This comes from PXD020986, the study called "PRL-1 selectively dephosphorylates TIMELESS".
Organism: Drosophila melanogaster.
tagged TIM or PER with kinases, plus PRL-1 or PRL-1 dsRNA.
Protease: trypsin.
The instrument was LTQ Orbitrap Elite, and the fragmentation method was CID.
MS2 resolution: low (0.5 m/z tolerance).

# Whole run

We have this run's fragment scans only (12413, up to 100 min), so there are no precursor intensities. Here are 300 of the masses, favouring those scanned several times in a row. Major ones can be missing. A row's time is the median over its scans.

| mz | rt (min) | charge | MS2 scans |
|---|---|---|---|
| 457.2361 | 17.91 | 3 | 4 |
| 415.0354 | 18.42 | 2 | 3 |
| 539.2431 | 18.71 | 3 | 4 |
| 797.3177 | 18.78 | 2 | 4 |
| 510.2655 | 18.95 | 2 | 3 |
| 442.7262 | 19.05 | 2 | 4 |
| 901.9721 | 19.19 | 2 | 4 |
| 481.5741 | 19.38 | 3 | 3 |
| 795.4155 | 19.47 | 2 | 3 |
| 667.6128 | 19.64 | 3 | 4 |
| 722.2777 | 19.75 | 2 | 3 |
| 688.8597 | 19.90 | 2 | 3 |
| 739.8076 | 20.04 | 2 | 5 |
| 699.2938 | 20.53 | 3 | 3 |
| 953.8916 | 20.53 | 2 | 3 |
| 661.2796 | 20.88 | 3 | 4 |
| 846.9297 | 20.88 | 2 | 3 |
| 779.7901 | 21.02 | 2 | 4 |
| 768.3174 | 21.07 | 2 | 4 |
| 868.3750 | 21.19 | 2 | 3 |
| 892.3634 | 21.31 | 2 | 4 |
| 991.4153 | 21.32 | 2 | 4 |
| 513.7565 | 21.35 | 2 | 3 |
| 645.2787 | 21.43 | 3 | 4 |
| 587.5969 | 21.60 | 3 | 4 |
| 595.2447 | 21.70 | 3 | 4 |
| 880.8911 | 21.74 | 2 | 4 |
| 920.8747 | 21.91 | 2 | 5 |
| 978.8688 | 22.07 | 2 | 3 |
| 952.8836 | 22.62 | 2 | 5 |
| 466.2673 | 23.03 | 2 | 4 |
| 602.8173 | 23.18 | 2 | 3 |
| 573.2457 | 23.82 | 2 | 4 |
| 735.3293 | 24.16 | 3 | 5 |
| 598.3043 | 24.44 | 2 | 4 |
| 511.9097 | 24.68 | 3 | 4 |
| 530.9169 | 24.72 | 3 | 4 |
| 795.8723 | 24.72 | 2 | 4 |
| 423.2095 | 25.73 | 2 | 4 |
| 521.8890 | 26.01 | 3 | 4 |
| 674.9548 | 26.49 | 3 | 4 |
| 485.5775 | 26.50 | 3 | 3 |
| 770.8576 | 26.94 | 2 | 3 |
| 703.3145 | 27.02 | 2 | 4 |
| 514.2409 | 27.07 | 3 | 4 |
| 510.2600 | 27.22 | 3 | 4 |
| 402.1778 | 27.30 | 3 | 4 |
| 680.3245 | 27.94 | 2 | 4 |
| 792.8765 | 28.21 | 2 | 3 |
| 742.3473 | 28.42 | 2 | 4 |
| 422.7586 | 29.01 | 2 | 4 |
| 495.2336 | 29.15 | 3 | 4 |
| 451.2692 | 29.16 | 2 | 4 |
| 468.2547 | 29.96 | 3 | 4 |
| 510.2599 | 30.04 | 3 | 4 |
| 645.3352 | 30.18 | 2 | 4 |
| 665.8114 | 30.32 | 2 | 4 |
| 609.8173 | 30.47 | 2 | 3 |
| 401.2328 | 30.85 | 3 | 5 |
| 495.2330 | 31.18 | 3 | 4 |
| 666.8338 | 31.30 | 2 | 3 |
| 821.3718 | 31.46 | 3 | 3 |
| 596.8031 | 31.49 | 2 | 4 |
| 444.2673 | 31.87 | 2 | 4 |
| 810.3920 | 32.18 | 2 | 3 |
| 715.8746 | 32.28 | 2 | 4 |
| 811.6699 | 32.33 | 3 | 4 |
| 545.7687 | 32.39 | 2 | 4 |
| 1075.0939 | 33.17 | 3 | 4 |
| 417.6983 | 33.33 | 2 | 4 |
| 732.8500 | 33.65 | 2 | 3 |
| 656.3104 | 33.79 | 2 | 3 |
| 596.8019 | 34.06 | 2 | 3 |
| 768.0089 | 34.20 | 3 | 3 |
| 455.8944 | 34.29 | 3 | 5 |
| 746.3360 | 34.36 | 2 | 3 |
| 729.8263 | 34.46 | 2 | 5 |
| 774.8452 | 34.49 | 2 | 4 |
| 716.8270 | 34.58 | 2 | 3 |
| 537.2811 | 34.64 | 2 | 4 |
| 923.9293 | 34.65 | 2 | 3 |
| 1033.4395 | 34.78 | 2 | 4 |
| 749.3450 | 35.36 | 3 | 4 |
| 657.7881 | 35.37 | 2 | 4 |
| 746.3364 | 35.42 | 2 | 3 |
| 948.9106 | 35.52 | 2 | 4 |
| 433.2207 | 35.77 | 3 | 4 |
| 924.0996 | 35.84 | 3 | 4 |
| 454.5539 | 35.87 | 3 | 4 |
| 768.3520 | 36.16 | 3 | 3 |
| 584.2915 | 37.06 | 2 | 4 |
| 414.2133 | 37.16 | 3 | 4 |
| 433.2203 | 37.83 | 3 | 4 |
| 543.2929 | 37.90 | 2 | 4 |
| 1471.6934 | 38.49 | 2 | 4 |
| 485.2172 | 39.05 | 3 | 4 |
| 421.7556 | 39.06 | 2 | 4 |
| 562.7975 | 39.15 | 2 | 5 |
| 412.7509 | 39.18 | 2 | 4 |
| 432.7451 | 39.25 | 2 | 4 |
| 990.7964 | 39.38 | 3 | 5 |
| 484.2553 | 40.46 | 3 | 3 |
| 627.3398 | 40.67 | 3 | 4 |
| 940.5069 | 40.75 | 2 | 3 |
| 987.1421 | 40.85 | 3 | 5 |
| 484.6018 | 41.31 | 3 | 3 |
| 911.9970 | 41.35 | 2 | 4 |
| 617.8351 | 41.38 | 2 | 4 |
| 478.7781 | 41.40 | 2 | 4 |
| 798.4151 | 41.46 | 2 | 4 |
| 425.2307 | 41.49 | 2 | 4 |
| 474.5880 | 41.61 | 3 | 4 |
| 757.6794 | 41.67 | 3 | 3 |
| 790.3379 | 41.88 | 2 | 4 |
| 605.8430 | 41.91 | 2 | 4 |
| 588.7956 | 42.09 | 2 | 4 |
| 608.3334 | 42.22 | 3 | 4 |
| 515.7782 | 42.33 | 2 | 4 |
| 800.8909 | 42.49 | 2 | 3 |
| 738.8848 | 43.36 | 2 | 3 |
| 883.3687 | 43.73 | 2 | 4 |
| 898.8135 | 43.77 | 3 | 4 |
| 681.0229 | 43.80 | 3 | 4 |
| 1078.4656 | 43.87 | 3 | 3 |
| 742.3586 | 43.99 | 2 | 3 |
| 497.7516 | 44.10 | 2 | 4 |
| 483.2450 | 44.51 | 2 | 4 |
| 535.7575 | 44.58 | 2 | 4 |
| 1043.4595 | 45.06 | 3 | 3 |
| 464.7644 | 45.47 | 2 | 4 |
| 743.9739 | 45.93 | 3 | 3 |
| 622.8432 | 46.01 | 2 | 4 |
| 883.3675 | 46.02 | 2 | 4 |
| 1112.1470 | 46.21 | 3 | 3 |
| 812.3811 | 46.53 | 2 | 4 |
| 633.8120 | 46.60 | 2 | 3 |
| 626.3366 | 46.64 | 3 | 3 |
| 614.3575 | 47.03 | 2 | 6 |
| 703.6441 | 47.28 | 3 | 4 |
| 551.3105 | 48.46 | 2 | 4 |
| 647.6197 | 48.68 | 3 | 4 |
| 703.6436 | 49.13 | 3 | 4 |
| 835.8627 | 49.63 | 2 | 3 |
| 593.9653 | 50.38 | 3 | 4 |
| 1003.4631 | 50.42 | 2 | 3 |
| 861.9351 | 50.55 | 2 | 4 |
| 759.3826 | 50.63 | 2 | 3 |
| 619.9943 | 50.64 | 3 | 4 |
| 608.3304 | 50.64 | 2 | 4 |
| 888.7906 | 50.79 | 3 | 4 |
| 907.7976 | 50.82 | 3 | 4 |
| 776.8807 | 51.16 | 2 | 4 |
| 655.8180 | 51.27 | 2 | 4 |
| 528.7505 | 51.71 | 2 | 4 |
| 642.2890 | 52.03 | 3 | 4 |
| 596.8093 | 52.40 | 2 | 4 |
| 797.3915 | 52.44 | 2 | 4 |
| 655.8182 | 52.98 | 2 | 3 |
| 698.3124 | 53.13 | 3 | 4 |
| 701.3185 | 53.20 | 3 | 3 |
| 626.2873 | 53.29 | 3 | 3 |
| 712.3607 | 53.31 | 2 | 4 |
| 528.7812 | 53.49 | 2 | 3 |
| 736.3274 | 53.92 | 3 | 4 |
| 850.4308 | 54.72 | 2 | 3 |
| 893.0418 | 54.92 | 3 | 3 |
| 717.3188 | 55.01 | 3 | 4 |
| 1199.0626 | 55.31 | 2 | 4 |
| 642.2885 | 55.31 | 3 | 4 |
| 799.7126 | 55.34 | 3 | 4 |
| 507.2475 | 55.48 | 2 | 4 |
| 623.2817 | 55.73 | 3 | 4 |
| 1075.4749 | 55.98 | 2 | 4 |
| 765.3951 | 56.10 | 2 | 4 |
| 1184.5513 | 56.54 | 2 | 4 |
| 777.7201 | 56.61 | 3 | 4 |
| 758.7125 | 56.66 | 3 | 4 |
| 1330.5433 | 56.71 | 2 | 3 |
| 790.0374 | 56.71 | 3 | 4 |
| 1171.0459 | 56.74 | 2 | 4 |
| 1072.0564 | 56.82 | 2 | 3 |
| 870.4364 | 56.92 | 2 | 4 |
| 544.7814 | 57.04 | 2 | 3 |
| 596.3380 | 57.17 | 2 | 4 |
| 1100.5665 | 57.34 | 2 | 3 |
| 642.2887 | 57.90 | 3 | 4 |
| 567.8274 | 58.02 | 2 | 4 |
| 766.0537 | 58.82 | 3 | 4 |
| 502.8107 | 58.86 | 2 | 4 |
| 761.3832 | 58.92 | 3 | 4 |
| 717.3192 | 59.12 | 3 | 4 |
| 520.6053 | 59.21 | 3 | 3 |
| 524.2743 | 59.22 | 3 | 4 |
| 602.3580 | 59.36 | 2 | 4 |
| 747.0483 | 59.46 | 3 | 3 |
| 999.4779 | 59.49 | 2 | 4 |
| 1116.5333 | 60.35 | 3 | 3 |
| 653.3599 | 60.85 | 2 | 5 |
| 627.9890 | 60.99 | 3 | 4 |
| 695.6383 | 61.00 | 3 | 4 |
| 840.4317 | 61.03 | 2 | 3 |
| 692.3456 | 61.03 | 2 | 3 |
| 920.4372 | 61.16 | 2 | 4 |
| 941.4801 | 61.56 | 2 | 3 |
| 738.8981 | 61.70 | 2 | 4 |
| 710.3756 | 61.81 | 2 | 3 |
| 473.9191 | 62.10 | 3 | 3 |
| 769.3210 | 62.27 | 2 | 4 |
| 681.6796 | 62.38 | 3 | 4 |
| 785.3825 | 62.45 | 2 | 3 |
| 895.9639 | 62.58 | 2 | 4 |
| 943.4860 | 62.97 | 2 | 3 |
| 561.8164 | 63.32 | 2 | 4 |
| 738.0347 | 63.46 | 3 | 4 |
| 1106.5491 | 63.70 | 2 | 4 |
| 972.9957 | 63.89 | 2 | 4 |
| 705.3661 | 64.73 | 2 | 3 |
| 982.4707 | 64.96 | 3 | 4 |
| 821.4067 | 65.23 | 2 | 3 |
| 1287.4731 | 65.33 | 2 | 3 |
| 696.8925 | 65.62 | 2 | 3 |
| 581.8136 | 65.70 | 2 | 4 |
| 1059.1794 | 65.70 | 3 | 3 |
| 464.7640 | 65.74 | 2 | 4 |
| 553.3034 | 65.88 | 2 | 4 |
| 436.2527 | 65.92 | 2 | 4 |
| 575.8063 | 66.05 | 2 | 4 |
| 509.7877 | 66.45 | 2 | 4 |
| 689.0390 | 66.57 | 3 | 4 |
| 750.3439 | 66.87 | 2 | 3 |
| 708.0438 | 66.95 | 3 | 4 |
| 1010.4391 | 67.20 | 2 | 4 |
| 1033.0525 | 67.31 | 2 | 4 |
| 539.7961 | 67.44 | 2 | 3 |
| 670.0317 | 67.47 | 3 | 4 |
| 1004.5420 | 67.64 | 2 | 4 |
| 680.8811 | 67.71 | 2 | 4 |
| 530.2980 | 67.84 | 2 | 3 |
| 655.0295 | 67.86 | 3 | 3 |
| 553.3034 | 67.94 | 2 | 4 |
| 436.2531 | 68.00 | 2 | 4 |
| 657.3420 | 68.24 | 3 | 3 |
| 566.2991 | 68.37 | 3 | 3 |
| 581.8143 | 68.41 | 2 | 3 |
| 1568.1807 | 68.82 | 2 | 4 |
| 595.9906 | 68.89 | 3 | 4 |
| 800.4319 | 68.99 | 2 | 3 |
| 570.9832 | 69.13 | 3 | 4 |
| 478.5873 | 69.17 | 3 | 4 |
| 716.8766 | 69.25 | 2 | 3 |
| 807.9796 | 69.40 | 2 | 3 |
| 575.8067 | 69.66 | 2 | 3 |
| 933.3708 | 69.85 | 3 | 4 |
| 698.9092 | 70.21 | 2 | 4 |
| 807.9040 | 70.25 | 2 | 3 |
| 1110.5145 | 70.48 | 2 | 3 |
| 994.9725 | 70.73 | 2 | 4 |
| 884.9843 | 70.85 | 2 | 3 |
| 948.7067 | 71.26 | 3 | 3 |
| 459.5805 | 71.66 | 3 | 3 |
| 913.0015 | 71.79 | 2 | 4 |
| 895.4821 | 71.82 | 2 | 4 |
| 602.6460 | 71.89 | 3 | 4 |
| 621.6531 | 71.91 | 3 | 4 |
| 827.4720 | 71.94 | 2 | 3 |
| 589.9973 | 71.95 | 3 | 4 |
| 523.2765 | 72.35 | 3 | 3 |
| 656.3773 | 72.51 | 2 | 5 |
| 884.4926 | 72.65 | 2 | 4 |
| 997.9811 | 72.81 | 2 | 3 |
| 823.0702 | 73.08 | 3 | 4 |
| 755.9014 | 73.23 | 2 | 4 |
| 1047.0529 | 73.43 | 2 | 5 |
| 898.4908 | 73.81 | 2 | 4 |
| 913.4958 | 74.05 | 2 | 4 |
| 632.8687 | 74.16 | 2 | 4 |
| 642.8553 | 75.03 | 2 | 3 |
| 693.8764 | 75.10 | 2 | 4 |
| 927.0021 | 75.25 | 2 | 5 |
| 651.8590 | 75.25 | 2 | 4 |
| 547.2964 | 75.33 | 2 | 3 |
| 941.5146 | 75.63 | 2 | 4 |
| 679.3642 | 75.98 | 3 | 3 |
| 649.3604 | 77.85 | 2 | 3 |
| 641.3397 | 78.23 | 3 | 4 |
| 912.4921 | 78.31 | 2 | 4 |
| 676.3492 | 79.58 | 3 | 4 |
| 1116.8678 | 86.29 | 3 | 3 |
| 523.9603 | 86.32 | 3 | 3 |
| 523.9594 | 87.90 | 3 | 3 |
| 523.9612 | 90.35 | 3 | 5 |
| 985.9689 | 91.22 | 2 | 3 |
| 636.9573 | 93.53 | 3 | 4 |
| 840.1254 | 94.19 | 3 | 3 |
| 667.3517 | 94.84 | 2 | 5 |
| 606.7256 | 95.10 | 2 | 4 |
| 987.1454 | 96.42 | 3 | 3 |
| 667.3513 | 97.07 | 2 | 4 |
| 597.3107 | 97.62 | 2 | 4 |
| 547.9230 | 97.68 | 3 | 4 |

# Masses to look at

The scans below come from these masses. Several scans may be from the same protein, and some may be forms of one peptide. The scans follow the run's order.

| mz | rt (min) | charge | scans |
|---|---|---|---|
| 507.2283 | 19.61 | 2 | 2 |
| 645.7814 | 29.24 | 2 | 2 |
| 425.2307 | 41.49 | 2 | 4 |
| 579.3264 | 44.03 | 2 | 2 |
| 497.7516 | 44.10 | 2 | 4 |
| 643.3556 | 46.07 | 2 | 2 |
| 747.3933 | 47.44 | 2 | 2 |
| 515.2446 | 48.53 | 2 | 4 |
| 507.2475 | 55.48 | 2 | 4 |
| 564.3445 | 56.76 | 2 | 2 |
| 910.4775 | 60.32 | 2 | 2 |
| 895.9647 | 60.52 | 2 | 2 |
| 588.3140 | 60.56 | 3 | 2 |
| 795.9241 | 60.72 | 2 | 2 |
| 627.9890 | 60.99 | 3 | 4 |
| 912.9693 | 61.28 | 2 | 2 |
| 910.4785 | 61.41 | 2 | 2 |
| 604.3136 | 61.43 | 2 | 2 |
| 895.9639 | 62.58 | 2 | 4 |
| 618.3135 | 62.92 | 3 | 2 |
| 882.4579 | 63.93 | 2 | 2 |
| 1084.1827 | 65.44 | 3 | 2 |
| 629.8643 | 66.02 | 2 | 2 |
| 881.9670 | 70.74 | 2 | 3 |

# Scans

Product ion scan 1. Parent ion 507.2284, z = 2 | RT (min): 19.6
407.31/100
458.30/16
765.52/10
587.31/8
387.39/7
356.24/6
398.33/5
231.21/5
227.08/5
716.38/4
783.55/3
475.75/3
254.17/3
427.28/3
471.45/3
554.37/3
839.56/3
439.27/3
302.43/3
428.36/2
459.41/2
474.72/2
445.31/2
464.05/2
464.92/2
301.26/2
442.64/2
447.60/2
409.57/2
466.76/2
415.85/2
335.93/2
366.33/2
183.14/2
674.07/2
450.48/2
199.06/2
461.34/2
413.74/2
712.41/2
Marked peaks: y2 +PD at 231.21, y3 +R at 387.39, y4 +A at 458.30, y5 +E at 587.31, y6 +E at 716.38, y7(2+) +P at 407.31, b4 at 427.28, b7 +EAR at 783.55, b2-H2O at 183.14, b7-H2O at 765.52, y4 isotope at 459.41
Possible identities: {"EAPEEARPD": "99%"}
Source protein: Period circadian protein (per, P07663)

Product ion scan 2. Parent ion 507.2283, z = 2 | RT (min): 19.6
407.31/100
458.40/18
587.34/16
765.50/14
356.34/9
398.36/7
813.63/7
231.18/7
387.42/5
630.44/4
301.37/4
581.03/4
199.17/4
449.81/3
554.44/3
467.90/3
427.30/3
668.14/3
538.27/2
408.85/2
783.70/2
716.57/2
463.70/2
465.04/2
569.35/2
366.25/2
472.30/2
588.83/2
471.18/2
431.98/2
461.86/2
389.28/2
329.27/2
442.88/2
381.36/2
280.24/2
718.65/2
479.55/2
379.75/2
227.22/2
The same precursor as scan 1 and at about the same time. Shared peaks include that scan's b4, b7, y2, y3, y4, y5, y6 and y7(2+).
Marked peaks: y2 +PD at 231.18, y3 +R at 387.42, y4 +A at 458.40, y5 +E at 587.34, y6 +E at 716.57, y7 +P at 813.63, y7(2+) at 407.31, b4 at 427.30, b7 +EAR at 783.70, y5-H2O at 569.35, b5-H2O at 538.27, b7-H2O at 765.50
Possible identities: {"EAPEEARPD": "99%"}
Source protein: Period circadian protein (per, P07663)

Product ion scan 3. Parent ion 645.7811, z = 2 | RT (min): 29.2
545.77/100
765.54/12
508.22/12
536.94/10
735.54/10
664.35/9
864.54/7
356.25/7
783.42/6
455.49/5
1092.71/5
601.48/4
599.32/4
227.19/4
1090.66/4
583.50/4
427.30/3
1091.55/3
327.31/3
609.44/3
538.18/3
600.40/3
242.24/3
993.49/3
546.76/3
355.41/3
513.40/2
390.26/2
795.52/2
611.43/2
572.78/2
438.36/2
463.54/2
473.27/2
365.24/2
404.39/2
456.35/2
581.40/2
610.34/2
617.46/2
Relative to scan 1, the neutral mass is about 277.11 Da heavier. Recurring here: scan 1's b4 and b7. Shifted by that mass: that scan's y2 to 508.22 (y4 here), y3 to 664.35 (y5 here), y4 to 735.54 (y6 here), y5 to 864.54 (y7 here), y6 to 993.49 (y8 here).
Marked peaks: y4 at 508.22, y5 +R at 664.35, y6 +A at 735.54, y7 +E at 864.54, y8 +E at 993.49, y9 +P at 1090.66, y9(2+) at 545.77, b4 at 427.30, b7 +EAR at 783.42, y9-H2O(2+) at 536.94, b6-H2O at 609.44, b7-H2O at 765.54, b10-NH3 at 1092.71, a6 at 599.32
Possible identities: {"EAPEEARPDNY": "99%"}
Source protein: Period circadian protein (per, P07663)

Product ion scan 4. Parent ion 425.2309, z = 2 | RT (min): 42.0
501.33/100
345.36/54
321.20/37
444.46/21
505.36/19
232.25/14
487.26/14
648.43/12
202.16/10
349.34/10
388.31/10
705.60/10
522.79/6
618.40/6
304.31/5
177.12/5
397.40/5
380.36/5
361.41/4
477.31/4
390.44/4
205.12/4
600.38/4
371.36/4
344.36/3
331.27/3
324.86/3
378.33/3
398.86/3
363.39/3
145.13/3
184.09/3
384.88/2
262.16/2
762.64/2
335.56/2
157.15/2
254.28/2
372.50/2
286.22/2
Marked peaks: y2 +GR at 232.25, y3 +I at 345.36, y4 +V at 444.46, y5 +G at 501.33, y6 +F at 648.43, y6(2+) at 324.86, y7 +G at 705.60, y8 +G at 762.64, b2 +SG at 145.13, b3 +G at 202.16, b4 +F at 349.34, b6 +GV at 505.36, b7 +I at 618.40, y1-H2O at 157.15, b3-H2O at 184.09, b4-H2O at 331.27, b5-H2O at 388.31, b6-H2O at 487.26, b7-H2O at 600.38, a5 at 378.33, a6 at 477.31
Possible identities: {"SGGFGVIGR": "99%"}
Source protein: Period circadian protein (per, P07663)

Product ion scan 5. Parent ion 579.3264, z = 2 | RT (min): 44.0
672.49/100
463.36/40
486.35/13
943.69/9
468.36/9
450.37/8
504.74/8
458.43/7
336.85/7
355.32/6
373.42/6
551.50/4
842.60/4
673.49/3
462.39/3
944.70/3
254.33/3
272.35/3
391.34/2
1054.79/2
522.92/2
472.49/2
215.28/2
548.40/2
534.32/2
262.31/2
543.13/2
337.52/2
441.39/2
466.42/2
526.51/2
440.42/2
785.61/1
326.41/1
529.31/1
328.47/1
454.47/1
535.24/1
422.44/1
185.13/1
Marked peaks: y2 +SR at 262.31, y3 +E at 391.34, y4 +A at 462.39, y6 +PI at 672.49, y6(2+) at 336.85, y8 +GI at 842.60, y9 +T at 943.69, y9(2+) at 472.49, y10(2+) +T at 522.92, b2 +IT at 215.28, b4 +TG at 373.42, b5 +I at 486.35, y9-H2O(2+) at 463.36, b4-H2O at 355.32, b5-H2O at 468.36, a5 at 458.43, y6 isotope at 673.49, y9 isotope at 944.70
Possible identities: {"ITTGIPIAESR": "99%"}
Source protein: Period circadian protein (per, P07663)

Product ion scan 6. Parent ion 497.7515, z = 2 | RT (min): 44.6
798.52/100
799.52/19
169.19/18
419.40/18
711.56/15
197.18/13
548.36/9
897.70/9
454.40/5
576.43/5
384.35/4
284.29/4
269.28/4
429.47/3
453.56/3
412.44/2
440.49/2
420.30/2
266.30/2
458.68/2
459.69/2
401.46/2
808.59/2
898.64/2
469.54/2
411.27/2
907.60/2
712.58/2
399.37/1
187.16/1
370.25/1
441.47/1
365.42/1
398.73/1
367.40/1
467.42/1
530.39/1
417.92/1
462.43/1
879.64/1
Marked peaks: y3 +PFR at 419.40, y4 +E at 548.36, y5 +Y at 711.56, y6 +S at 798.52, y7 +V at 897.70, b2 +PV at 197.18, b3 +S at 284.29, b5 +YE at 576.43, y7-H2O(2+) at 440.49, b3-H2O at 266.30, b4-H2O at 429.47, a2 at 169.19, y3 isotope at 420.30, y5 isotope at 712.58, y6 isotope at 799.52, y7 isotope at 898.64
Possible identities: {"PVSYEPFR": "99%"}
Source protein: Period circadian protein (per, P07663)

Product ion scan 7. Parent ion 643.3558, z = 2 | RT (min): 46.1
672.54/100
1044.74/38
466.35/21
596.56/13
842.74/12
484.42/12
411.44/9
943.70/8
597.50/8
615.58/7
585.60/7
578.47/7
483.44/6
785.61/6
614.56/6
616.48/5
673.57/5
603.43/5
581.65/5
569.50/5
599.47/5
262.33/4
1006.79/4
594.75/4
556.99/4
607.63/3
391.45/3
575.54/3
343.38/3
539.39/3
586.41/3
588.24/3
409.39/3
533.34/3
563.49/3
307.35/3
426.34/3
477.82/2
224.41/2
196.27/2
Compared with scan 5, this peptide measures about 128.06 Da heavier. The peaks in common include scan 5's y2, y3, y6, y8 and y9. Moved by the same mass: scan 5's b2 to 343.38 (b3 here), b5 to 614.56 (b6 here).
Marked peaks: y2 +SR at 262.33, y3 +E at 391.45, y5 +IA at 575.54, y6 +P at 672.54, y7 +I at 785.61, y8 +G at 842.74, y9 +T at 943.70, y10 +T at 1044.74, b3 +QIT at 343.38, b6 +TGI at 614.56, b2-H2O at 224.41, b4-H2O at 426.34, b5-H2O at 483.44, b5-NH3 at 484.42, b6-H2O at 596.56, b10-H2O at 1006.79, y6 isotope at 673.57
Possible identities: {"QITTGIPIAESR": "99%"}
Source protein: Period circadian protein (per, P07663)

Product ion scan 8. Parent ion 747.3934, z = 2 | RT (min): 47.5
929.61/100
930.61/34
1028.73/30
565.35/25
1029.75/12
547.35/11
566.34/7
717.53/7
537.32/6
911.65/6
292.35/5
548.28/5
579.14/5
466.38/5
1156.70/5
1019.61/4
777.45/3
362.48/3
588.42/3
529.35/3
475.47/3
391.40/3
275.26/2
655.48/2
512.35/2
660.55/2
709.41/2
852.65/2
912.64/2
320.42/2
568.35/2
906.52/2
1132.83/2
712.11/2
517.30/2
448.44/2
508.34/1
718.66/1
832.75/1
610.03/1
Marked peaks: y2 +QK at 275.26, y3 +S at 362.48, y4 +L at 475.47, y5 +I at 588.42, y6 +E at 717.53, y8 +PD at 929.61, y9 +V at 1028.73, y10 +K at 1156.70, y10(2+) at 579.14, y11(2+) +Y at 660.55, b4 at 466.38, b5 +V at 565.35, b7 +PD at 777.45, b8 +E at 906.52, b9 +I at 1019.61, y8-H2O at 911.65, b5-H2O at 547.35, a5 at 537.32, b5 isotope at 566.34, y6 isotope at 718.66, y8 isotope at 930.61, y9 isotope at 1029.75
Possible identities: {"SSYKVPDEILSQK": "99%"}
Source protein: Period circadian protein (per, P07663)

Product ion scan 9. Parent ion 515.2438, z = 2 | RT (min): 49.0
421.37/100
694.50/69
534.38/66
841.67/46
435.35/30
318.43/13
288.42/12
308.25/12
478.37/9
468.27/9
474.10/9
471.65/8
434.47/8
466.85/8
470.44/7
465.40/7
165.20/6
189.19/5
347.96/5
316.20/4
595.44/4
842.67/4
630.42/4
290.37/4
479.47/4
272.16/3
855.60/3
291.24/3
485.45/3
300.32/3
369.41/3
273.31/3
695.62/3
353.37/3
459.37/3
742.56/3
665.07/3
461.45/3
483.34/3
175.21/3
Marked peaks: y1 +R at 175.21, y2 +L at 288.42, y3 +M(+15.99) at 435.35, y4 +V at 534.38, y5 +C(+57.02) at 694.50, y5(2+) at 347.96, y6 +F at 841.67, y6(2+) at 421.37, b2 +ST at 189.19, b5 +FC(+57.02)V at 595.44, b6 +M(+15.99) at 742.56, b7 +L at 855.60, b3-H2O at 318.43, b4-H2O at 478.37, a3 at 308.25, a4 at 468.27, b4-H2O isotope at 479.47, y5 isotope at 695.62, y6 isotope at 842.67
Possible identities: {"STFC(+57.02)VM(+15.99)LR": "99%"}
Source protein: Period circadian protein (per, P07663)

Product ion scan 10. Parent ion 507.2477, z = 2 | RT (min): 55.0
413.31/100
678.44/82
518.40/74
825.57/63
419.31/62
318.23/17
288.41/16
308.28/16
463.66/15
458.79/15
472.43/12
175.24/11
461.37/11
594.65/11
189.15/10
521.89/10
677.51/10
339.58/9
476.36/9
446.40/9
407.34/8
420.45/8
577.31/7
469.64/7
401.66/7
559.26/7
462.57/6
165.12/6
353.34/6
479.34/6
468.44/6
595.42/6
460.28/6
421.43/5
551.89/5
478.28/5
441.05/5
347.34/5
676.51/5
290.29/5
Relative to scan 9, the neutral mass is about 15.99 Da lighter. Recurring here: that scan's b2, y1 and y2. Moved by the same mass, divided by the ion's charge: that scan's y3 to 419.31, y4 to 518.40, y5 to 678.44, y6 to 825.57, y6(2+) to 413.31.
Marked peaks: y1 +R at 175.24, y2 +L at 288.41, y3 +M at 419.31, y4 +V at 518.40, y5 +C(+57.02) at 678.44, y6 +F at 825.57, y6(2+) at 413.31, b2 +ST at 189.15, b3-H2O at 318.23, b4-H2O at 478.28, b5-H2O at 577.31, a3 at 308.28, y3 isotope at 420.45
Possible identities: {"STFC(+57.02)VMLR": "99%"}
Source protein: Period circadian protein (per, P07663)

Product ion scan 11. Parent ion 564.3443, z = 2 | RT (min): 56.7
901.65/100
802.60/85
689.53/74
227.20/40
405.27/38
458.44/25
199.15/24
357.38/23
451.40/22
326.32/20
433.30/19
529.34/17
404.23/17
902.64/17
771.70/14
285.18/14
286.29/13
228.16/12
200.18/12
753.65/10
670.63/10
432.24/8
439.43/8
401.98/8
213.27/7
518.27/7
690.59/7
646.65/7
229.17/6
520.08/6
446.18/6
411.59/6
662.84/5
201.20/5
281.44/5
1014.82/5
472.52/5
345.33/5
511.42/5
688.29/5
Marked peaks: y3 +PIK at 357.38, y4 +T at 458.44, y5 +A at 529.34, y6 +C(+57.02) at 689.53, y6(2+) at 345.33, y7 +I at 802.60, y7(2+) at 401.98, y8 +V at 901.65, y8(2+) at 451.40, y9 +L at 1014.82, b2 +LL at 227.20, b3 +V at 326.32, b4 +I at 439.43, b6 +C(+57.02)A at 670.63, b7 +T at 771.70, y5-H2O at 511.42, b7-H2O at 753.65, a4 at 411.59, y6 isotope at 690.59, y8 isotope at 902.64
Possible identities: {"LLVIC(+57.02)ATPIK": "99%"}
Source protein: Period circadian protein (per, P07663)

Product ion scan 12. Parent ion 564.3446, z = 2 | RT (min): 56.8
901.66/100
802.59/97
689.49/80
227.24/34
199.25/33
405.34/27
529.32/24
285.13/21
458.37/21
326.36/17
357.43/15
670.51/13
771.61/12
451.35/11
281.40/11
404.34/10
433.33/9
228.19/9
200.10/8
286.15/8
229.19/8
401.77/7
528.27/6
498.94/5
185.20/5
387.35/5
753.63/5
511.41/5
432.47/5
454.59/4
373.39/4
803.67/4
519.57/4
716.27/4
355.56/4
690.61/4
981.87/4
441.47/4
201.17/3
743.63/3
Same precursor as scan 11 and at about the same time. Recurring here: that scan's y3, y4, y5, y6, y7, y7(2+), y8 and y8(2+).
Marked peaks: y3 +PIK at 357.43, y4 +T at 458.37, y5 +A at 529.32, y6 +C(+57.02) at 689.49, y7 +I at 802.59, y7(2+) at 401.77, y8 +V at 901.66, y8(2+) at 451.35, b2 +LL at 227.24, b3 +V at 326.36, b6 +IC(+57.02)A at 670.51, b7 +T at 771.61, b9 +PI at 981.87, y4-NH3 at 441.47, y5-H2O at 511.41, y9-H2O(2+) at 498.94, b7-H2O at 753.63, a2 at 199.25, a7 at 743.63, y6 isotope at 690.61, y7 isotope at 803.67
Possible identities: {"LLVIC(+57.02)ATPIK": "99%"}
Source protein: Period circadian protein (per, P07663)

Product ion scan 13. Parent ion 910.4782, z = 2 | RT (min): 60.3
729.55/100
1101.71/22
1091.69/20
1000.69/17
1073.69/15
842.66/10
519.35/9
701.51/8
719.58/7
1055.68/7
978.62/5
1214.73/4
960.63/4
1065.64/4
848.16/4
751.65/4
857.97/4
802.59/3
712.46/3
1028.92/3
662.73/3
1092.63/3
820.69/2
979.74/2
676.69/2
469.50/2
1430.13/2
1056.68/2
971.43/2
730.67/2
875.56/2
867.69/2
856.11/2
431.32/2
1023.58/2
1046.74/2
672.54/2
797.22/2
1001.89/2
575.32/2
Marked peaks: y4 at 519.35, y6 +PI at 729.55, y7 +I at 842.66, y9 +TG at 1000.69, y10 +T at 1101.71, y11 +I at 1214.73, b7 at 719.58, b8 +T at 820.69, b10 +TG at 978.62, b11 +I at 1091.69, y3-NH3 at 431.32, y6-NH3 at 712.46, b7-H2O at 701.51, b8-H2O at 802.59, b10-H2O at 960.63, b11-H2O at 1073.69, y6 isotope at 730.67, b10 isotope at 979.74, b11 isotope at 1092.63
Possible identities: {"ATFASQITTGIPIAE(+57.02)SR": "35%", "anything else": "65%"}
Source protein: Period circadian protein (per, P07663), if the peptide is right

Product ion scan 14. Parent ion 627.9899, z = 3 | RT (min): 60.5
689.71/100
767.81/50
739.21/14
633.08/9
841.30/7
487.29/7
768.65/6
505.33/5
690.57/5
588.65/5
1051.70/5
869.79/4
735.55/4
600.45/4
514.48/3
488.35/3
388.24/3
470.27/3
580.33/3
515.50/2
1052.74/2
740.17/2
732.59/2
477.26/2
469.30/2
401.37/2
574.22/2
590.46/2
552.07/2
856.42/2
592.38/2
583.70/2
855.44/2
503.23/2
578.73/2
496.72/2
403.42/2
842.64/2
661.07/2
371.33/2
Marked peaks: y8 at 1051.70, y10(2+) +GR at 633.08, y11(2+) +I at 689.71, y12(2+) +V at 739.21, y13(2+) +G at 767.81, y14(2+) +F at 841.30, y15(2+) +G at 869.79, b6 at 505.33, b11(2+) at 514.48, b14(2+) +SYE(+57.02) at 732.59, y3-H2O at 401.37, b5-H2O at 388.24, b7-H2O at 600.45, y8 isotope at 1052.74
Possible identities: {"SGGFGVIGRPVSYE(+57.02)PFR": "70%", "anything else": "30%"}
Source protein: Period circadian protein (per, P07663), if the peptide is right

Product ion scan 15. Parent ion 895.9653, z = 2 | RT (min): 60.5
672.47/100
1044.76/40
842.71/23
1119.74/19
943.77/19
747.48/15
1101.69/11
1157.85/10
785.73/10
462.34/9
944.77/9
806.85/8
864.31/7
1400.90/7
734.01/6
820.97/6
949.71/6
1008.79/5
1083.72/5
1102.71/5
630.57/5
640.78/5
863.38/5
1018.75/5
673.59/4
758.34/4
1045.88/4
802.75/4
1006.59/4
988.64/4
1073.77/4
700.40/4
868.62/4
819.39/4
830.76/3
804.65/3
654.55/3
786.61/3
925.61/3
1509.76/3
Marked peaks: y4 at 462.34, y6 +PI at 672.47, y7 +I at 785.73, y8 +G at 842.71, y9 +T at 943.77, y10 +T at 1044.76, y11 +I at 1157.85, b7 at 747.48, b9 +TT at 949.71, b10 +G at 1006.59, b11 +I at 1119.74, y6-H2O at 654.55, y9-H2O at 925.61, b8-H2O at 830.76, b10-H2O at 988.64, b11-H2O at 1101.69, y6 isotope at 673.59, y7 isotope at 786.61, y9 isotope at 944.77, y10 isotope at 1045.88
Possible identities: {"ATFAS(+27.99)QITTGIPIAESR": "45%", "(+27.99)-ATFASQITTGIPIAESR": "25%", "AT(+27.99)FASQITTGIPIAESR": "15%", "anything else": "15%"}
Source protein: Period circadian protein (per, P07663)

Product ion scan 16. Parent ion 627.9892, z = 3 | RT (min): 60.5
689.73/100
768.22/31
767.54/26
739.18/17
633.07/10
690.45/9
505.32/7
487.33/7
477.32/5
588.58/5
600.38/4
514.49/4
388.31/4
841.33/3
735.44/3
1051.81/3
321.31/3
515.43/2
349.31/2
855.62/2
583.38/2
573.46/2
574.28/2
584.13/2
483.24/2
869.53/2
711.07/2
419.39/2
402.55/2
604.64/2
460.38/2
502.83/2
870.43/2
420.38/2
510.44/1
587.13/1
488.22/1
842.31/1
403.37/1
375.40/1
Against scan 4, the neutral mass is about 1032.50 Da heavier. The peaks in common include that scan's b4 and b6. Moved by the same mass, divided by the ion's charge: scan 4's y6(2+) to 841.33 (y14(2+) here).
Marked peaks: y6 at 855.62, y8 +PV at 1051.81, y10(2+) +GR at 633.07, y11(2+) +I at 689.73, y12(2+) +V at 739.18, y13(2+) +G at 767.54, y14(2+) +F at 841.33, b4 at 349.31, b6 +GV at 505.32, b11(2+) at 514.49, b5-H2O at 388.31, b7-H2O at 600.38, a4 at 321.31
Possible identities: {"SGGFGVIGRPVSYE(+57.02)PFR": "75%", "anything else": "25%"}
Source protein: Period circadian protein (per, P07663), if the peptide is right

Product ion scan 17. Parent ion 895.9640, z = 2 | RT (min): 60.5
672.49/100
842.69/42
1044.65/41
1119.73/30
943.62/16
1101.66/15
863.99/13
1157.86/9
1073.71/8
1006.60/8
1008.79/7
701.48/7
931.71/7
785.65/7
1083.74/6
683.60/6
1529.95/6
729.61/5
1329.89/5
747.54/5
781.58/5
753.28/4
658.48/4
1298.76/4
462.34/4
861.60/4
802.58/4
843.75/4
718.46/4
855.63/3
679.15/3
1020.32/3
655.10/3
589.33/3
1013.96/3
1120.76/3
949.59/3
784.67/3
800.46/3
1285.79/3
Marked peaks: y4 at 462.34, y6 +PI at 672.49, y7 +I at 785.65, y8 +G at 842.69, y9 +T at 943.62, y10 +T at 1044.65, y11 +I at 1157.86, y12 +Q at 1285.79, b7 at 747.54, b9 +TT at 949.59, b10 +G at 1006.60, b11 +I at 1119.73, b13 +PI at 1329.89, b15 +AE at 1529.95, b7-H2O at 729.61, b9-H2O at 931.71, b11-H2O at 1101.66, y8 isotope at 843.75, b11 isotope at 1120.76
Possible identities: {"ATFAS(+27.99)QITTGIPIAESR": "35%", "(+27.99)-ATFASQITTGIPIAESR": "25%", "AT(+27.99)FASQITTGIPIAESR": "20%", "anything else": "20%"}
Source protein: Period circadian protein (per, P07663)

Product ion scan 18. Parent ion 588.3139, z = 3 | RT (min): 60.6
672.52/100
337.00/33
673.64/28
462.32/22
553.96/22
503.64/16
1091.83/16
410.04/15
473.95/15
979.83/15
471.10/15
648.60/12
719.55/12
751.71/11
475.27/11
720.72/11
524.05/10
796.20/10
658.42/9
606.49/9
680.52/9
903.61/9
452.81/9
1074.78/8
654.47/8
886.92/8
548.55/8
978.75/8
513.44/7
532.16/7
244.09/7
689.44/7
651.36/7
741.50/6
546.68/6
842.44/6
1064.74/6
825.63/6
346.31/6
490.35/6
Against scan 7, this peptide measures about 477.22 Da heavier. Shared peaks include scan 7's y6 and y8. Moved by the same mass: scan 7's b6 to 1091.83 (b11 here).
Marked peaks: y4 at 462.32, y6 +PI at 672.52, y6(2+) at 337.00, y8 +GI at 842.44, y15(2+) at 796.20, b6 at 606.49, b7 +I at 719.55, b10 +TTG at 978.75, b11 +I at 1091.83, b11(2+) at 546.68, b13(2+) +PI at 651.36, b15(2+) +AE at 751.71, y6-H2O at 654.47, y8-NH3 at 825.63, b9-H2O at 903.61, b11-NH3 at 1074.78, y6 isotope at 673.64
Possible identities: {"ATFASQITTGIPIAESR": "90%"}
Source protein: Period circadian protein (per, P07663)

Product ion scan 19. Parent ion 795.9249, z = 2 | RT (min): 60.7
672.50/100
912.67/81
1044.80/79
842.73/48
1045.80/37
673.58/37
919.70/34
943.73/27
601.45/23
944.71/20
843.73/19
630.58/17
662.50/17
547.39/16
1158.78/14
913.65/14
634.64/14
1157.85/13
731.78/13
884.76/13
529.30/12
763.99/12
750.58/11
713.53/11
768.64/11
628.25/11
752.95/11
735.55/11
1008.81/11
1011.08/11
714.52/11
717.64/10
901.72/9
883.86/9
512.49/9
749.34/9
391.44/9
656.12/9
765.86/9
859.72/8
Compared with scan 18, the neutral mass is about 172.08 Da lighter. Shared peaks include that scan's y6 and y8. Moved by the same mass: that scan's b7 to 547.39 (b5 here), b11 to 919.70 (b9 here).
Marked peaks: y3 +ESR at 391.44, y6 +PIA at 672.50, y8 +GI at 842.73, y9 +T at 943.73, y10 +T at 1044.80, y11 +I at 1157.85, b5 at 547.39, b9 at 919.70, y7-NH3 at 768.64, b6-H2O at 630.58, b9-H2O at 901.72, y6 isotope at 673.58, y8 isotope at 843.73, y9 isotope at 944.71, y10 isotope at 1045.80
Possible identities: {"FASQITTGIPIAESR": "90%"}
Source protein: Period circadian protein (per, P07663)

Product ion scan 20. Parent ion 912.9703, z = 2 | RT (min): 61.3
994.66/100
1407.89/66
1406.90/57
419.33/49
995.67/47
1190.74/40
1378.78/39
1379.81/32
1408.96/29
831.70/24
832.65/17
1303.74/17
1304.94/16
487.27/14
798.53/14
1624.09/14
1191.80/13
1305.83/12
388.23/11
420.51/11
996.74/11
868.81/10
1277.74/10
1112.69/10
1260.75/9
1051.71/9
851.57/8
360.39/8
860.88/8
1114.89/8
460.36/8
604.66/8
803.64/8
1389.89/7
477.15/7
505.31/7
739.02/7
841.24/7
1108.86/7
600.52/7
Against scan 6, this peptide measures about 830.44 Da heavier. Shared peaks include scan 6's y3 and y6. Shifted by that mass: scan 6's b3 to 1114.89 (b12 here), b5 to 1406.90 (b14 here).
Marked peaks: y3 +PFR at 419.33, y6 +SYE at 798.53, y8 +PV at 994.66, y10(2+) +GR at 604.66, y13(2+) +GVI at 739.02, y14 +F at 1624.09, y15(2+) +G at 841.24, b6 at 505.31, b9 +IGR at 831.70, b12 +PVS at 1114.89, b13 +Y at 1277.74, b14 +E at 1406.90, y10-NH3 at 1190.74, y11-NH3 at 1303.74, y16-H2O(2+) at 860.88, b5-H2O at 388.23, b6-H2O at 487.27, b7-H2O at 600.52, b13-NH3 at 1260.75, b14-NH3 at 1389.89, a6 at 477.15, y3 isotope at 420.51, y8 isotope at 995.67, y10-NH3 isotope at 1191.80, y11-NH3 isotope at 1304.94
Possible identities: {"SGGFGVIGRPVSYEPFR": "99%"}
Source protein: Period circadian protein (per, P07663)

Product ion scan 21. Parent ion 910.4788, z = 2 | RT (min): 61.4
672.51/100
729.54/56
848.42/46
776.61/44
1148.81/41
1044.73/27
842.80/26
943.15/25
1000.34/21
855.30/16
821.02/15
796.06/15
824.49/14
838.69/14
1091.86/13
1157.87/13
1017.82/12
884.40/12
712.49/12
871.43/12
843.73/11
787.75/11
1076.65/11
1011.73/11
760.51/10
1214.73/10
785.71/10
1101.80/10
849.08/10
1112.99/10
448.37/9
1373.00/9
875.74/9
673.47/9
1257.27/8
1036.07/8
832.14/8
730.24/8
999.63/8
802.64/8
Against scan 18, the neutral mass is about 57.02 Da heavier. Recurring here: scan 18's y6, y8 and y15(2+). Shifted by that mass: scan 18's b7 to 776.61, b11 to 1148.81.
Marked peaks: y6 at 672.51, y7 +I at 785.71, y8 +G at 842.80, y10 +TT at 1044.73, y11 +I at 1157.87, y13 +SQ at 1373.00, y15(2+) +FA at 796.06, b4 at 448.37, b7 +SQI at 776.61, b11 at 1148.81, y6 isotope at 673.47, y8 isotope at 843.73
Possible identities: {"(+57.02)-ATFASQITTGIPIAESR": "70%", "anything else": "30%"}
Source protein: Period circadian protein (per, P07663), if the peptide is right

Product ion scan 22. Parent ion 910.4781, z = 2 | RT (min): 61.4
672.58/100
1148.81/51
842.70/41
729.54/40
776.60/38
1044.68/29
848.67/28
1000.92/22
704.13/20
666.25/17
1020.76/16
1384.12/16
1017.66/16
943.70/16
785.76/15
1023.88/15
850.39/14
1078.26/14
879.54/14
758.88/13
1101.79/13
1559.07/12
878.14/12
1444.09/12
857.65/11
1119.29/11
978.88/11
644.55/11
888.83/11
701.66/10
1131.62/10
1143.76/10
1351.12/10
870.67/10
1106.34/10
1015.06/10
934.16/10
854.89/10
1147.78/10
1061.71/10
Marked peaks: y6 at 672.58, y7 +I at 785.76, y8 +G at 842.70, y9 +T at 943.70, y10 +T at 1044.68, y14 at 1444.09, b7 at 776.60, b11 at 1148.81, b15 at 1559.07, b10-H2O at 1017.66
Possible identities: {"(+57.02)-ATFASQITTGIPIAESR": "40%", "anything else": "60%"}
Source protein: Period circadian protein (per, P07663), if the peptide is right

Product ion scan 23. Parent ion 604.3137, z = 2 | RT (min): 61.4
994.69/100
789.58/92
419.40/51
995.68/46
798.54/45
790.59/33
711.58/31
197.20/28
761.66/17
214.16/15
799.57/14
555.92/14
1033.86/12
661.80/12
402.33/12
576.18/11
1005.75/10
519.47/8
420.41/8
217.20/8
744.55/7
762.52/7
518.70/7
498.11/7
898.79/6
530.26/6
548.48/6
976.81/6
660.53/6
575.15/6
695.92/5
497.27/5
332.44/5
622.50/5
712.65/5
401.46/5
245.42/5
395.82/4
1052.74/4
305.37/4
Against scan 6, the neutral mass is about 213.12 Da heavier. Recurring here: that scan's y3, y4, y5 and y6. Shifted by that mass: that scan's b5 to 789.58 (b7 here).
Marked peaks: y3 +PFR at 419.40, y4 +E at 548.48, y5 +Y at 711.58, y6 +S at 798.54, y8 +PV at 994.69, y8(2+) at 498.11, y9(2+) +R at 576.18, b2 +GR at 214.16, b6 at 660.53, b7 +E at 789.58, b9 +PF at 1033.86, y2-NH3 at 305.37, y3-H2O at 401.46, y3-NH3 at 402.33, b2-NH3 at 197.20, a7 at 761.66, a9 at 1005.75, y3 isotope at 420.41, y5 isotope at 712.65, b7 isotope at 790.59, y6 isotope at 799.57, y8 isotope at 995.68
Possible identities: {"GRPVSYEPFR": "99%"}
Source protein: Period circadian protein (per, P07663)

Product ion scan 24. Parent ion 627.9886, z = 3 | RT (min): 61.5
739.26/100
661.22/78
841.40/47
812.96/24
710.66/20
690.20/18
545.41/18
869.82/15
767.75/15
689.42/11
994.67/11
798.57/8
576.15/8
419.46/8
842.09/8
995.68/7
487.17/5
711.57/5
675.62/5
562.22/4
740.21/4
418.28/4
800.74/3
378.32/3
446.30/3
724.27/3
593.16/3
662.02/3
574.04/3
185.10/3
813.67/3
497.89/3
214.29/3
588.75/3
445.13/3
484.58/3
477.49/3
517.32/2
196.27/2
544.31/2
Relative to scan 20, the neutral mass is about 57.02 Da heavier. The peaks in common include that scan's y3, y6, y8, y13(2+) and y15(2+).
Marked peaks: y3 +PFR at 419.46, y6 +SYE at 798.57, y8 +PV at 994.67, y8(2+) at 497.89, y9(2+) +R at 576.15, y11(2+) +IG at 661.22, y12(2+) +V at 710.66, y13(2+) +G at 739.26, y15(2+) +GF at 841.40, y16(2+) +G at 869.82, b7 at 675.62, b9(2+) +GR at 445.13, b6-NH3 at 545.41, b10-H2O(2+) at 484.58, y8 isotope at 995.68
Possible identities: {"(+57.02)-SGGFGVIGRPVSYEPFR": "55%", "anything else": "45%"}
Source protein: Period circadian protein (per, P07663), if the peptide is right

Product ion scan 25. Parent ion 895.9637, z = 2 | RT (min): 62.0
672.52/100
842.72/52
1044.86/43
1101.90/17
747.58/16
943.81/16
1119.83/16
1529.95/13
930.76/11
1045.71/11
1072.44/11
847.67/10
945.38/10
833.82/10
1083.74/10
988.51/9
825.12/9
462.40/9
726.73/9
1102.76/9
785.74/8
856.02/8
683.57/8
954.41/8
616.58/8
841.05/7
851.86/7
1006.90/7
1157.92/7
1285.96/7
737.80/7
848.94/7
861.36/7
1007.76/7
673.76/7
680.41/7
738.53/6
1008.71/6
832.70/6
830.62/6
Marked peaks: y4 at 462.40, y6 +PI at 672.52, y7 +I at 785.74, y8 +G at 842.72, y9 +T at 943.81, y10 +T at 1044.86, y11 +I at 1157.92, y12 +Q at 1285.96, b7 at 747.58, b10 +TTG at 1006.90, b11 +I at 1119.83, b15 at 1529.95, b6-H2O at 616.58, b8-H2O at 830.62, b10-H2O at 988.51, b11-H2O at 1101.90, y10 isotope at 1045.71
Possible identities: {"(+27.99)-ATFASQITTGIPIAESR": "35%", "ATFAS(+27.99)QITTGIPIAESR": "35%", "AT(+27.99)FASQITTGIPIAESR": "20%", "anything else": "10%"}
Source protein: Period circadian protein (per, P07663)

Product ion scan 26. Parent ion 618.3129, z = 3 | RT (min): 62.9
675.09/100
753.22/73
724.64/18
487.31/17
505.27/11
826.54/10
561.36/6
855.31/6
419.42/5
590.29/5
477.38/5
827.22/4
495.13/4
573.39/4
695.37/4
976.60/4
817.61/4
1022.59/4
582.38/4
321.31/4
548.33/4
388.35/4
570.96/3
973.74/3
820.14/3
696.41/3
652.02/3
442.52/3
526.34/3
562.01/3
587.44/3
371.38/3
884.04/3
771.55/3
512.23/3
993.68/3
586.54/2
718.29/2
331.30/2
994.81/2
Against scan 20, the neutral mass is about 27.99 Da heavier. The peaks in common include scan 20's b6 and y3. Shifted by that mass, divided by the ion's charge: that scan's y8 to 1022.59, y13(2+) to 753.22.
Marked peaks: y3 +PFR at 419.42, y4 +E at 548.33, y8 at 1022.59, y11(2+) +IGR at 675.09, y12(2+) +V at 724.64, y13(2+) +G at 753.22, b6 at 505.27, b6-H2O at 487.31, y6 or y14(2+) at 826.54
Possible identities: {"SGGFGVIGRPVS(+27.99)YEPFR": "60%", "anything else": "40%"}
Source protein: Period circadian protein (per, P07663), if the peptide is right

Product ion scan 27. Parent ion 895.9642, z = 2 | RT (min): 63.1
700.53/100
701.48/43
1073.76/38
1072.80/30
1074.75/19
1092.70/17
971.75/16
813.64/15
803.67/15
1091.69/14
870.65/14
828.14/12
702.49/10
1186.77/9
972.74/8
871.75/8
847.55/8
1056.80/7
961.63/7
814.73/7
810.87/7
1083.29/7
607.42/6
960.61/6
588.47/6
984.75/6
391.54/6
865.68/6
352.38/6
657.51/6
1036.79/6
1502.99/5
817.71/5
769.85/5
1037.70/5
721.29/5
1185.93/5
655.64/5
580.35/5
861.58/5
Compared with scan 18, this peptide measures about 27.99 Da heavier. Recurring here: scan 18's b11. Shifted by that mass: scan 18's y6 to 700.53, y8 to 870.65.
Marked peaks: y6 at 700.53, y7 +I at 813.64, y8 +G at 870.65, y9 +T at 971.75, y10 +T at 1072.80, y11 +I at 1185.93, y12(2+) +Q at 657.51, b4 at 391.54, b11 at 1091.69, b6-H2O at 588.47, b8-NH3 at 803.67, b10-H2O at 960.61, b10-NH3 at 961.63, b11-H2O at 1073.76, y6 isotope at 701.48, y7 isotope at 814.73, y8 isotope at 871.75, y9 isotope at 972.74
Possible identities: {"ATFASQITTGIPIAES(+27.99)R": "80%", "anything else": "20%"}
Source protein: Period circadian protein (per, P07663), if the peptide is right

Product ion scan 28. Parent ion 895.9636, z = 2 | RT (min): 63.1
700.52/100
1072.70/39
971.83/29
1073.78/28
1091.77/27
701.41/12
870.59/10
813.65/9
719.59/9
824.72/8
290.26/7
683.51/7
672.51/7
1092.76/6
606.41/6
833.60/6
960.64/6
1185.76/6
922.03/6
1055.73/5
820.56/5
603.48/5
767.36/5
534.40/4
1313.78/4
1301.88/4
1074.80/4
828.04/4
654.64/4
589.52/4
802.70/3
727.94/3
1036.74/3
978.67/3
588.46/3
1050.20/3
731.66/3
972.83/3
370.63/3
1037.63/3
Relative to scan 18, this peptide measures about 27.99 Da heavier. The peaks in common include scan 18's b6, b7, b10 and b11. Moved by the same mass: that scan's y6 to 700.52, y8 to 870.59.
Marked peaks: y2 +S(+27.99)R at 290.26, y5 +IAE at 603.48, y6 +P at 700.52, y7 +I at 813.65, y8 +G at 870.59, y9 +T at 971.83, y10 +T at 1072.70, y11 +I at 1185.76, y12 +Q at 1313.78, b6 at 606.41, b7 +I at 719.59, b8 +T at 820.56, b10 +TG at 978.67, b11 +I at 1091.77, b13 +PI at 1301.88, y6-NH3 at 683.51, y10-NH3 at 1055.73, b6-H2O at 588.46, b6-NH3 at 589.52, b10-H2O at 960.64, y9 isotope at 972.83, y10 isotope at 1073.78, b11 isotope at 1092.76
Possible identities: {"ATFASQITTGIPIAES(+27.99)R": "85%", "anything else": "15%"}
Source protein: Period circadian protein (per, P07663)

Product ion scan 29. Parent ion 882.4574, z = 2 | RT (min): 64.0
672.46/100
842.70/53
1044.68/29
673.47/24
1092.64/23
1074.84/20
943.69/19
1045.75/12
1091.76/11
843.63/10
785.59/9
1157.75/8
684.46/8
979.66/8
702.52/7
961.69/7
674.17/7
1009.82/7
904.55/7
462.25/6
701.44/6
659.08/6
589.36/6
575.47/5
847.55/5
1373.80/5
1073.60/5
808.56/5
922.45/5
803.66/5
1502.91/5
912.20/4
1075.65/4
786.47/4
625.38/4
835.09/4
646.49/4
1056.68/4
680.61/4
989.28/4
Compared with scan 18, the neutral mass is about 0.98 Da heavier. The peaks in common include that scan's y4, y6 and y8.
Marked peaks: y4 at 462.25, y5 +I at 575.47, y6 +P at 672.46, y7 +I at 785.59, y8 +G at 842.70, y9 +T at 943.69, y10 +T at 1044.68, y11 +I at 1157.75, b9 at 922.45, b10 +G at 979.66, b11 +I at 1092.64, b15 at 1502.91, b6-H2O at 589.36, b7-H2O at 702.52, b9-H2O at 904.55, b10-H2O at 961.69, y6 isotope at 673.47, y7 isotope at 786.47, y8 isotope at 843.63, y10 isotope at 1045.75
Possible identities: {"ATFASQ(+0.98)ITTGIPIAESR": "95%"}
Source protein: Period circadian protein (per, P07663)

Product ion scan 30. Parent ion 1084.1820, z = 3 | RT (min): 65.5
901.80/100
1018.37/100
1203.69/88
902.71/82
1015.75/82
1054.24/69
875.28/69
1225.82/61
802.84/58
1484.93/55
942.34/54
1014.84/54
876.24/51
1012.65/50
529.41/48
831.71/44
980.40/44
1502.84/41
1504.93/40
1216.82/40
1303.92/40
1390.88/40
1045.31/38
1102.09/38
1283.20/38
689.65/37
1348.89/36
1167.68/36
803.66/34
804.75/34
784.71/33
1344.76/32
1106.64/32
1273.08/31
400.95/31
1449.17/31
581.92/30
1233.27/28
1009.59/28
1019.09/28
Against scan 12, the neutral mass is about 2122.85 Da heavier. The peaks in common include that scan's y5, y6, y7 and y8.
Marked peaks: y5 at 529.41, y6 +C(+57.02) at 689.65, y7 +I at 802.84, y8 +V at 901.80, y9 +L at 1014.84, y15(2+) at 831.71, y16(2+) +S at 875.28, y25(3+) at 942.34, b13 at 1502.84, y7 isotope at 803.66
Possible identities: {"EAPEEARPDNYMVSN(+0.98)GTNM(+15.99)LLVIC(+57.02)ATPIK": "55%", "EAPEEARPDNYMVSNGTN(+0.98)M(+15.99)LLVIC(+57.02)ATPIK": "10%", "EAPEEARPDN(+0.98)YMVSNGTNM(+15.99)LLVIC(+57.02)ATPIK": "5%", "anything else": "30%"}
Source protein: Period circadian protein (per, P07663), if the peptide is right

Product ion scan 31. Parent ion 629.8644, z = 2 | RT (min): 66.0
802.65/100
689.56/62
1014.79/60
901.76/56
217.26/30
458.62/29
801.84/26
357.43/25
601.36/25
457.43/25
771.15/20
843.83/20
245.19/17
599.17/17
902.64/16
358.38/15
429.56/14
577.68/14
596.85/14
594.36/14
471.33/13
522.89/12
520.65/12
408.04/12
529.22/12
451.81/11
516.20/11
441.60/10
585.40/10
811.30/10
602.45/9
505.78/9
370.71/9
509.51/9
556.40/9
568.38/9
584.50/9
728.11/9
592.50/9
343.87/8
Against scan 12, the neutral mass is about 131.04 Da heavier. Shared peaks include that scan's y3, y6, y7 and y8. Moved by the same mass: scan 12's b2 to 358.38 (b3 here), b3 to 457.43 (b4 here).
Marked peaks: y3 +PIK at 357.43, y6 +C(+57.02)AT at 689.56, y7 +I at 802.65, y8 +V at 901.76, y9 +L at 1014.79, b2 +ML at 245.19, b3 +L at 358.38, b4 +V at 457.43, a2 at 217.26
Possible identities: {"MLLVIC(+57.02)ATPIK": "99%"}
Source protein: Period circadian protein (per, P07663)

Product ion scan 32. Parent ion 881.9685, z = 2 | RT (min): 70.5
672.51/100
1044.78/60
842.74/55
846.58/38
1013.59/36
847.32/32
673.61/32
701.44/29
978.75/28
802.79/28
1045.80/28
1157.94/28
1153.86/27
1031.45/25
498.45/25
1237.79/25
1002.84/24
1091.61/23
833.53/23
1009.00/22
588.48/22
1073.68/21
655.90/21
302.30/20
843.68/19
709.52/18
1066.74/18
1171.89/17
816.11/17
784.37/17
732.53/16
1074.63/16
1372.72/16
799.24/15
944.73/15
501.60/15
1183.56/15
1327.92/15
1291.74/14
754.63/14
The same neutral mass as scan 18, in a different charge state, but 10 min later. Shared peaks include that scan's b10, b11, y6 and y8.
Marked peaks: y6 at 672.51, y8 +GI at 842.74, y10 +TT at 1044.78, y11 +I at 1157.94, y16(2+) at 846.58, b10 at 978.75, b11 +I at 1091.61, b3-H2O at 302.30, b6-H2O at 588.48, b7-H2O at 701.44, b11-H2O at 1073.68, b12-NH3 at 1171.89, y13 or b14 at 1372.72, y6 isotope at 673.61, y8 isotope at 843.68, y10 isotope at 1045.80, b11-H2O isotope at 1074.63
Possible identities: {"ATFASQITTGIPIAESR": "90%"}
Source protein: Period circadian protein (per, P07663)

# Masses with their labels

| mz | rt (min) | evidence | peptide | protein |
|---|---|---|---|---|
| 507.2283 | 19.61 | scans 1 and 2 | EAPEEARPD | per |
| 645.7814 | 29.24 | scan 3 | EAPEEARPDNY | per |
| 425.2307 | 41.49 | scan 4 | SGGFGVIGR | per |
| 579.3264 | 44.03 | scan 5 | ITTGIPIAESR | per |
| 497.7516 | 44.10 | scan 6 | PVSYEPFR | per |
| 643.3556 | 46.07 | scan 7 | QITTGIPIAESR | per |
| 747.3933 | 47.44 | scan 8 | SSYKVPDEILSQK | per |
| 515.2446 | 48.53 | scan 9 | STFC(+57.02)VM(+15.99)LR | per |
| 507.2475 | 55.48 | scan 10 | STFC(+57.02)VMLR | per |
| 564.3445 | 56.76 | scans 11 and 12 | LLVIC(+57.02)ATPIK | per |
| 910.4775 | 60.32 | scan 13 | ATFASQITTGIPIAE(+57.02)SR (only a guess) | per, if the peptide is right |
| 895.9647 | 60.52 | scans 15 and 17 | ATFAS(+27.99)QITTGIPIAESR (site uncertain) | per |
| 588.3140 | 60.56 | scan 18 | ATFASQITTGIPIAESR | per |
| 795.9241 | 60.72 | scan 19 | FASQITTGIPIAESR | per |
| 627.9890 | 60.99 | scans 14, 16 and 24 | SGGFGVIGRPVSYE(+57.02)PFR (uncertain) | per, if the peptide is right |
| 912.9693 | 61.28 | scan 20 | SGGFGVIGRPVSYEPFR | per |
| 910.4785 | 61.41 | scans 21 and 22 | (+57.02)-ATFASQITTGIPIAESR (uncertain) | per, if the peptide is right |
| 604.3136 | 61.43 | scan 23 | GRPVSYEPFR | per |
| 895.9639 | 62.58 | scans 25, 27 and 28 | ATFASQITTGIPIAES(+27.99)R | per |
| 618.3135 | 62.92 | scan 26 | SGGFGVIGRPVS(+27.99)YEPFR (uncertain) | per, if the peptide is right |
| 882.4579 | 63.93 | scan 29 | ATFASQ(+0.98)ITTGIPIAESR | per |
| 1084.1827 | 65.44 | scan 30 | EAPEEARPDNYMVSN(+0.98)GTNM(+15.99)LLVIC(+57.02)ATPIK (uncertain) | per, if the peptide is right |
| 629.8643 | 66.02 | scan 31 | MLLVIC(+57.02)ATPIK | per |
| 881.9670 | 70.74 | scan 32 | ATFASQITTGIPIAESR | per |

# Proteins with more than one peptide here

- Scans 1, 2, 3, 4, 5, 6, 7, 8, 9, 10, 11, 12, 15, 17, 18, 19, 20, 23, 25, 28, 29, 31 and 32: 14 peptides of Period circadian protein (per, P07663). These scans cover residues 284-300, 309-316, 323-339, 346-356 and 364-387 of its 1224 residues. Scans 13, 14, 16, 21, 22, 24, 26, 27 and 30 may belong here too.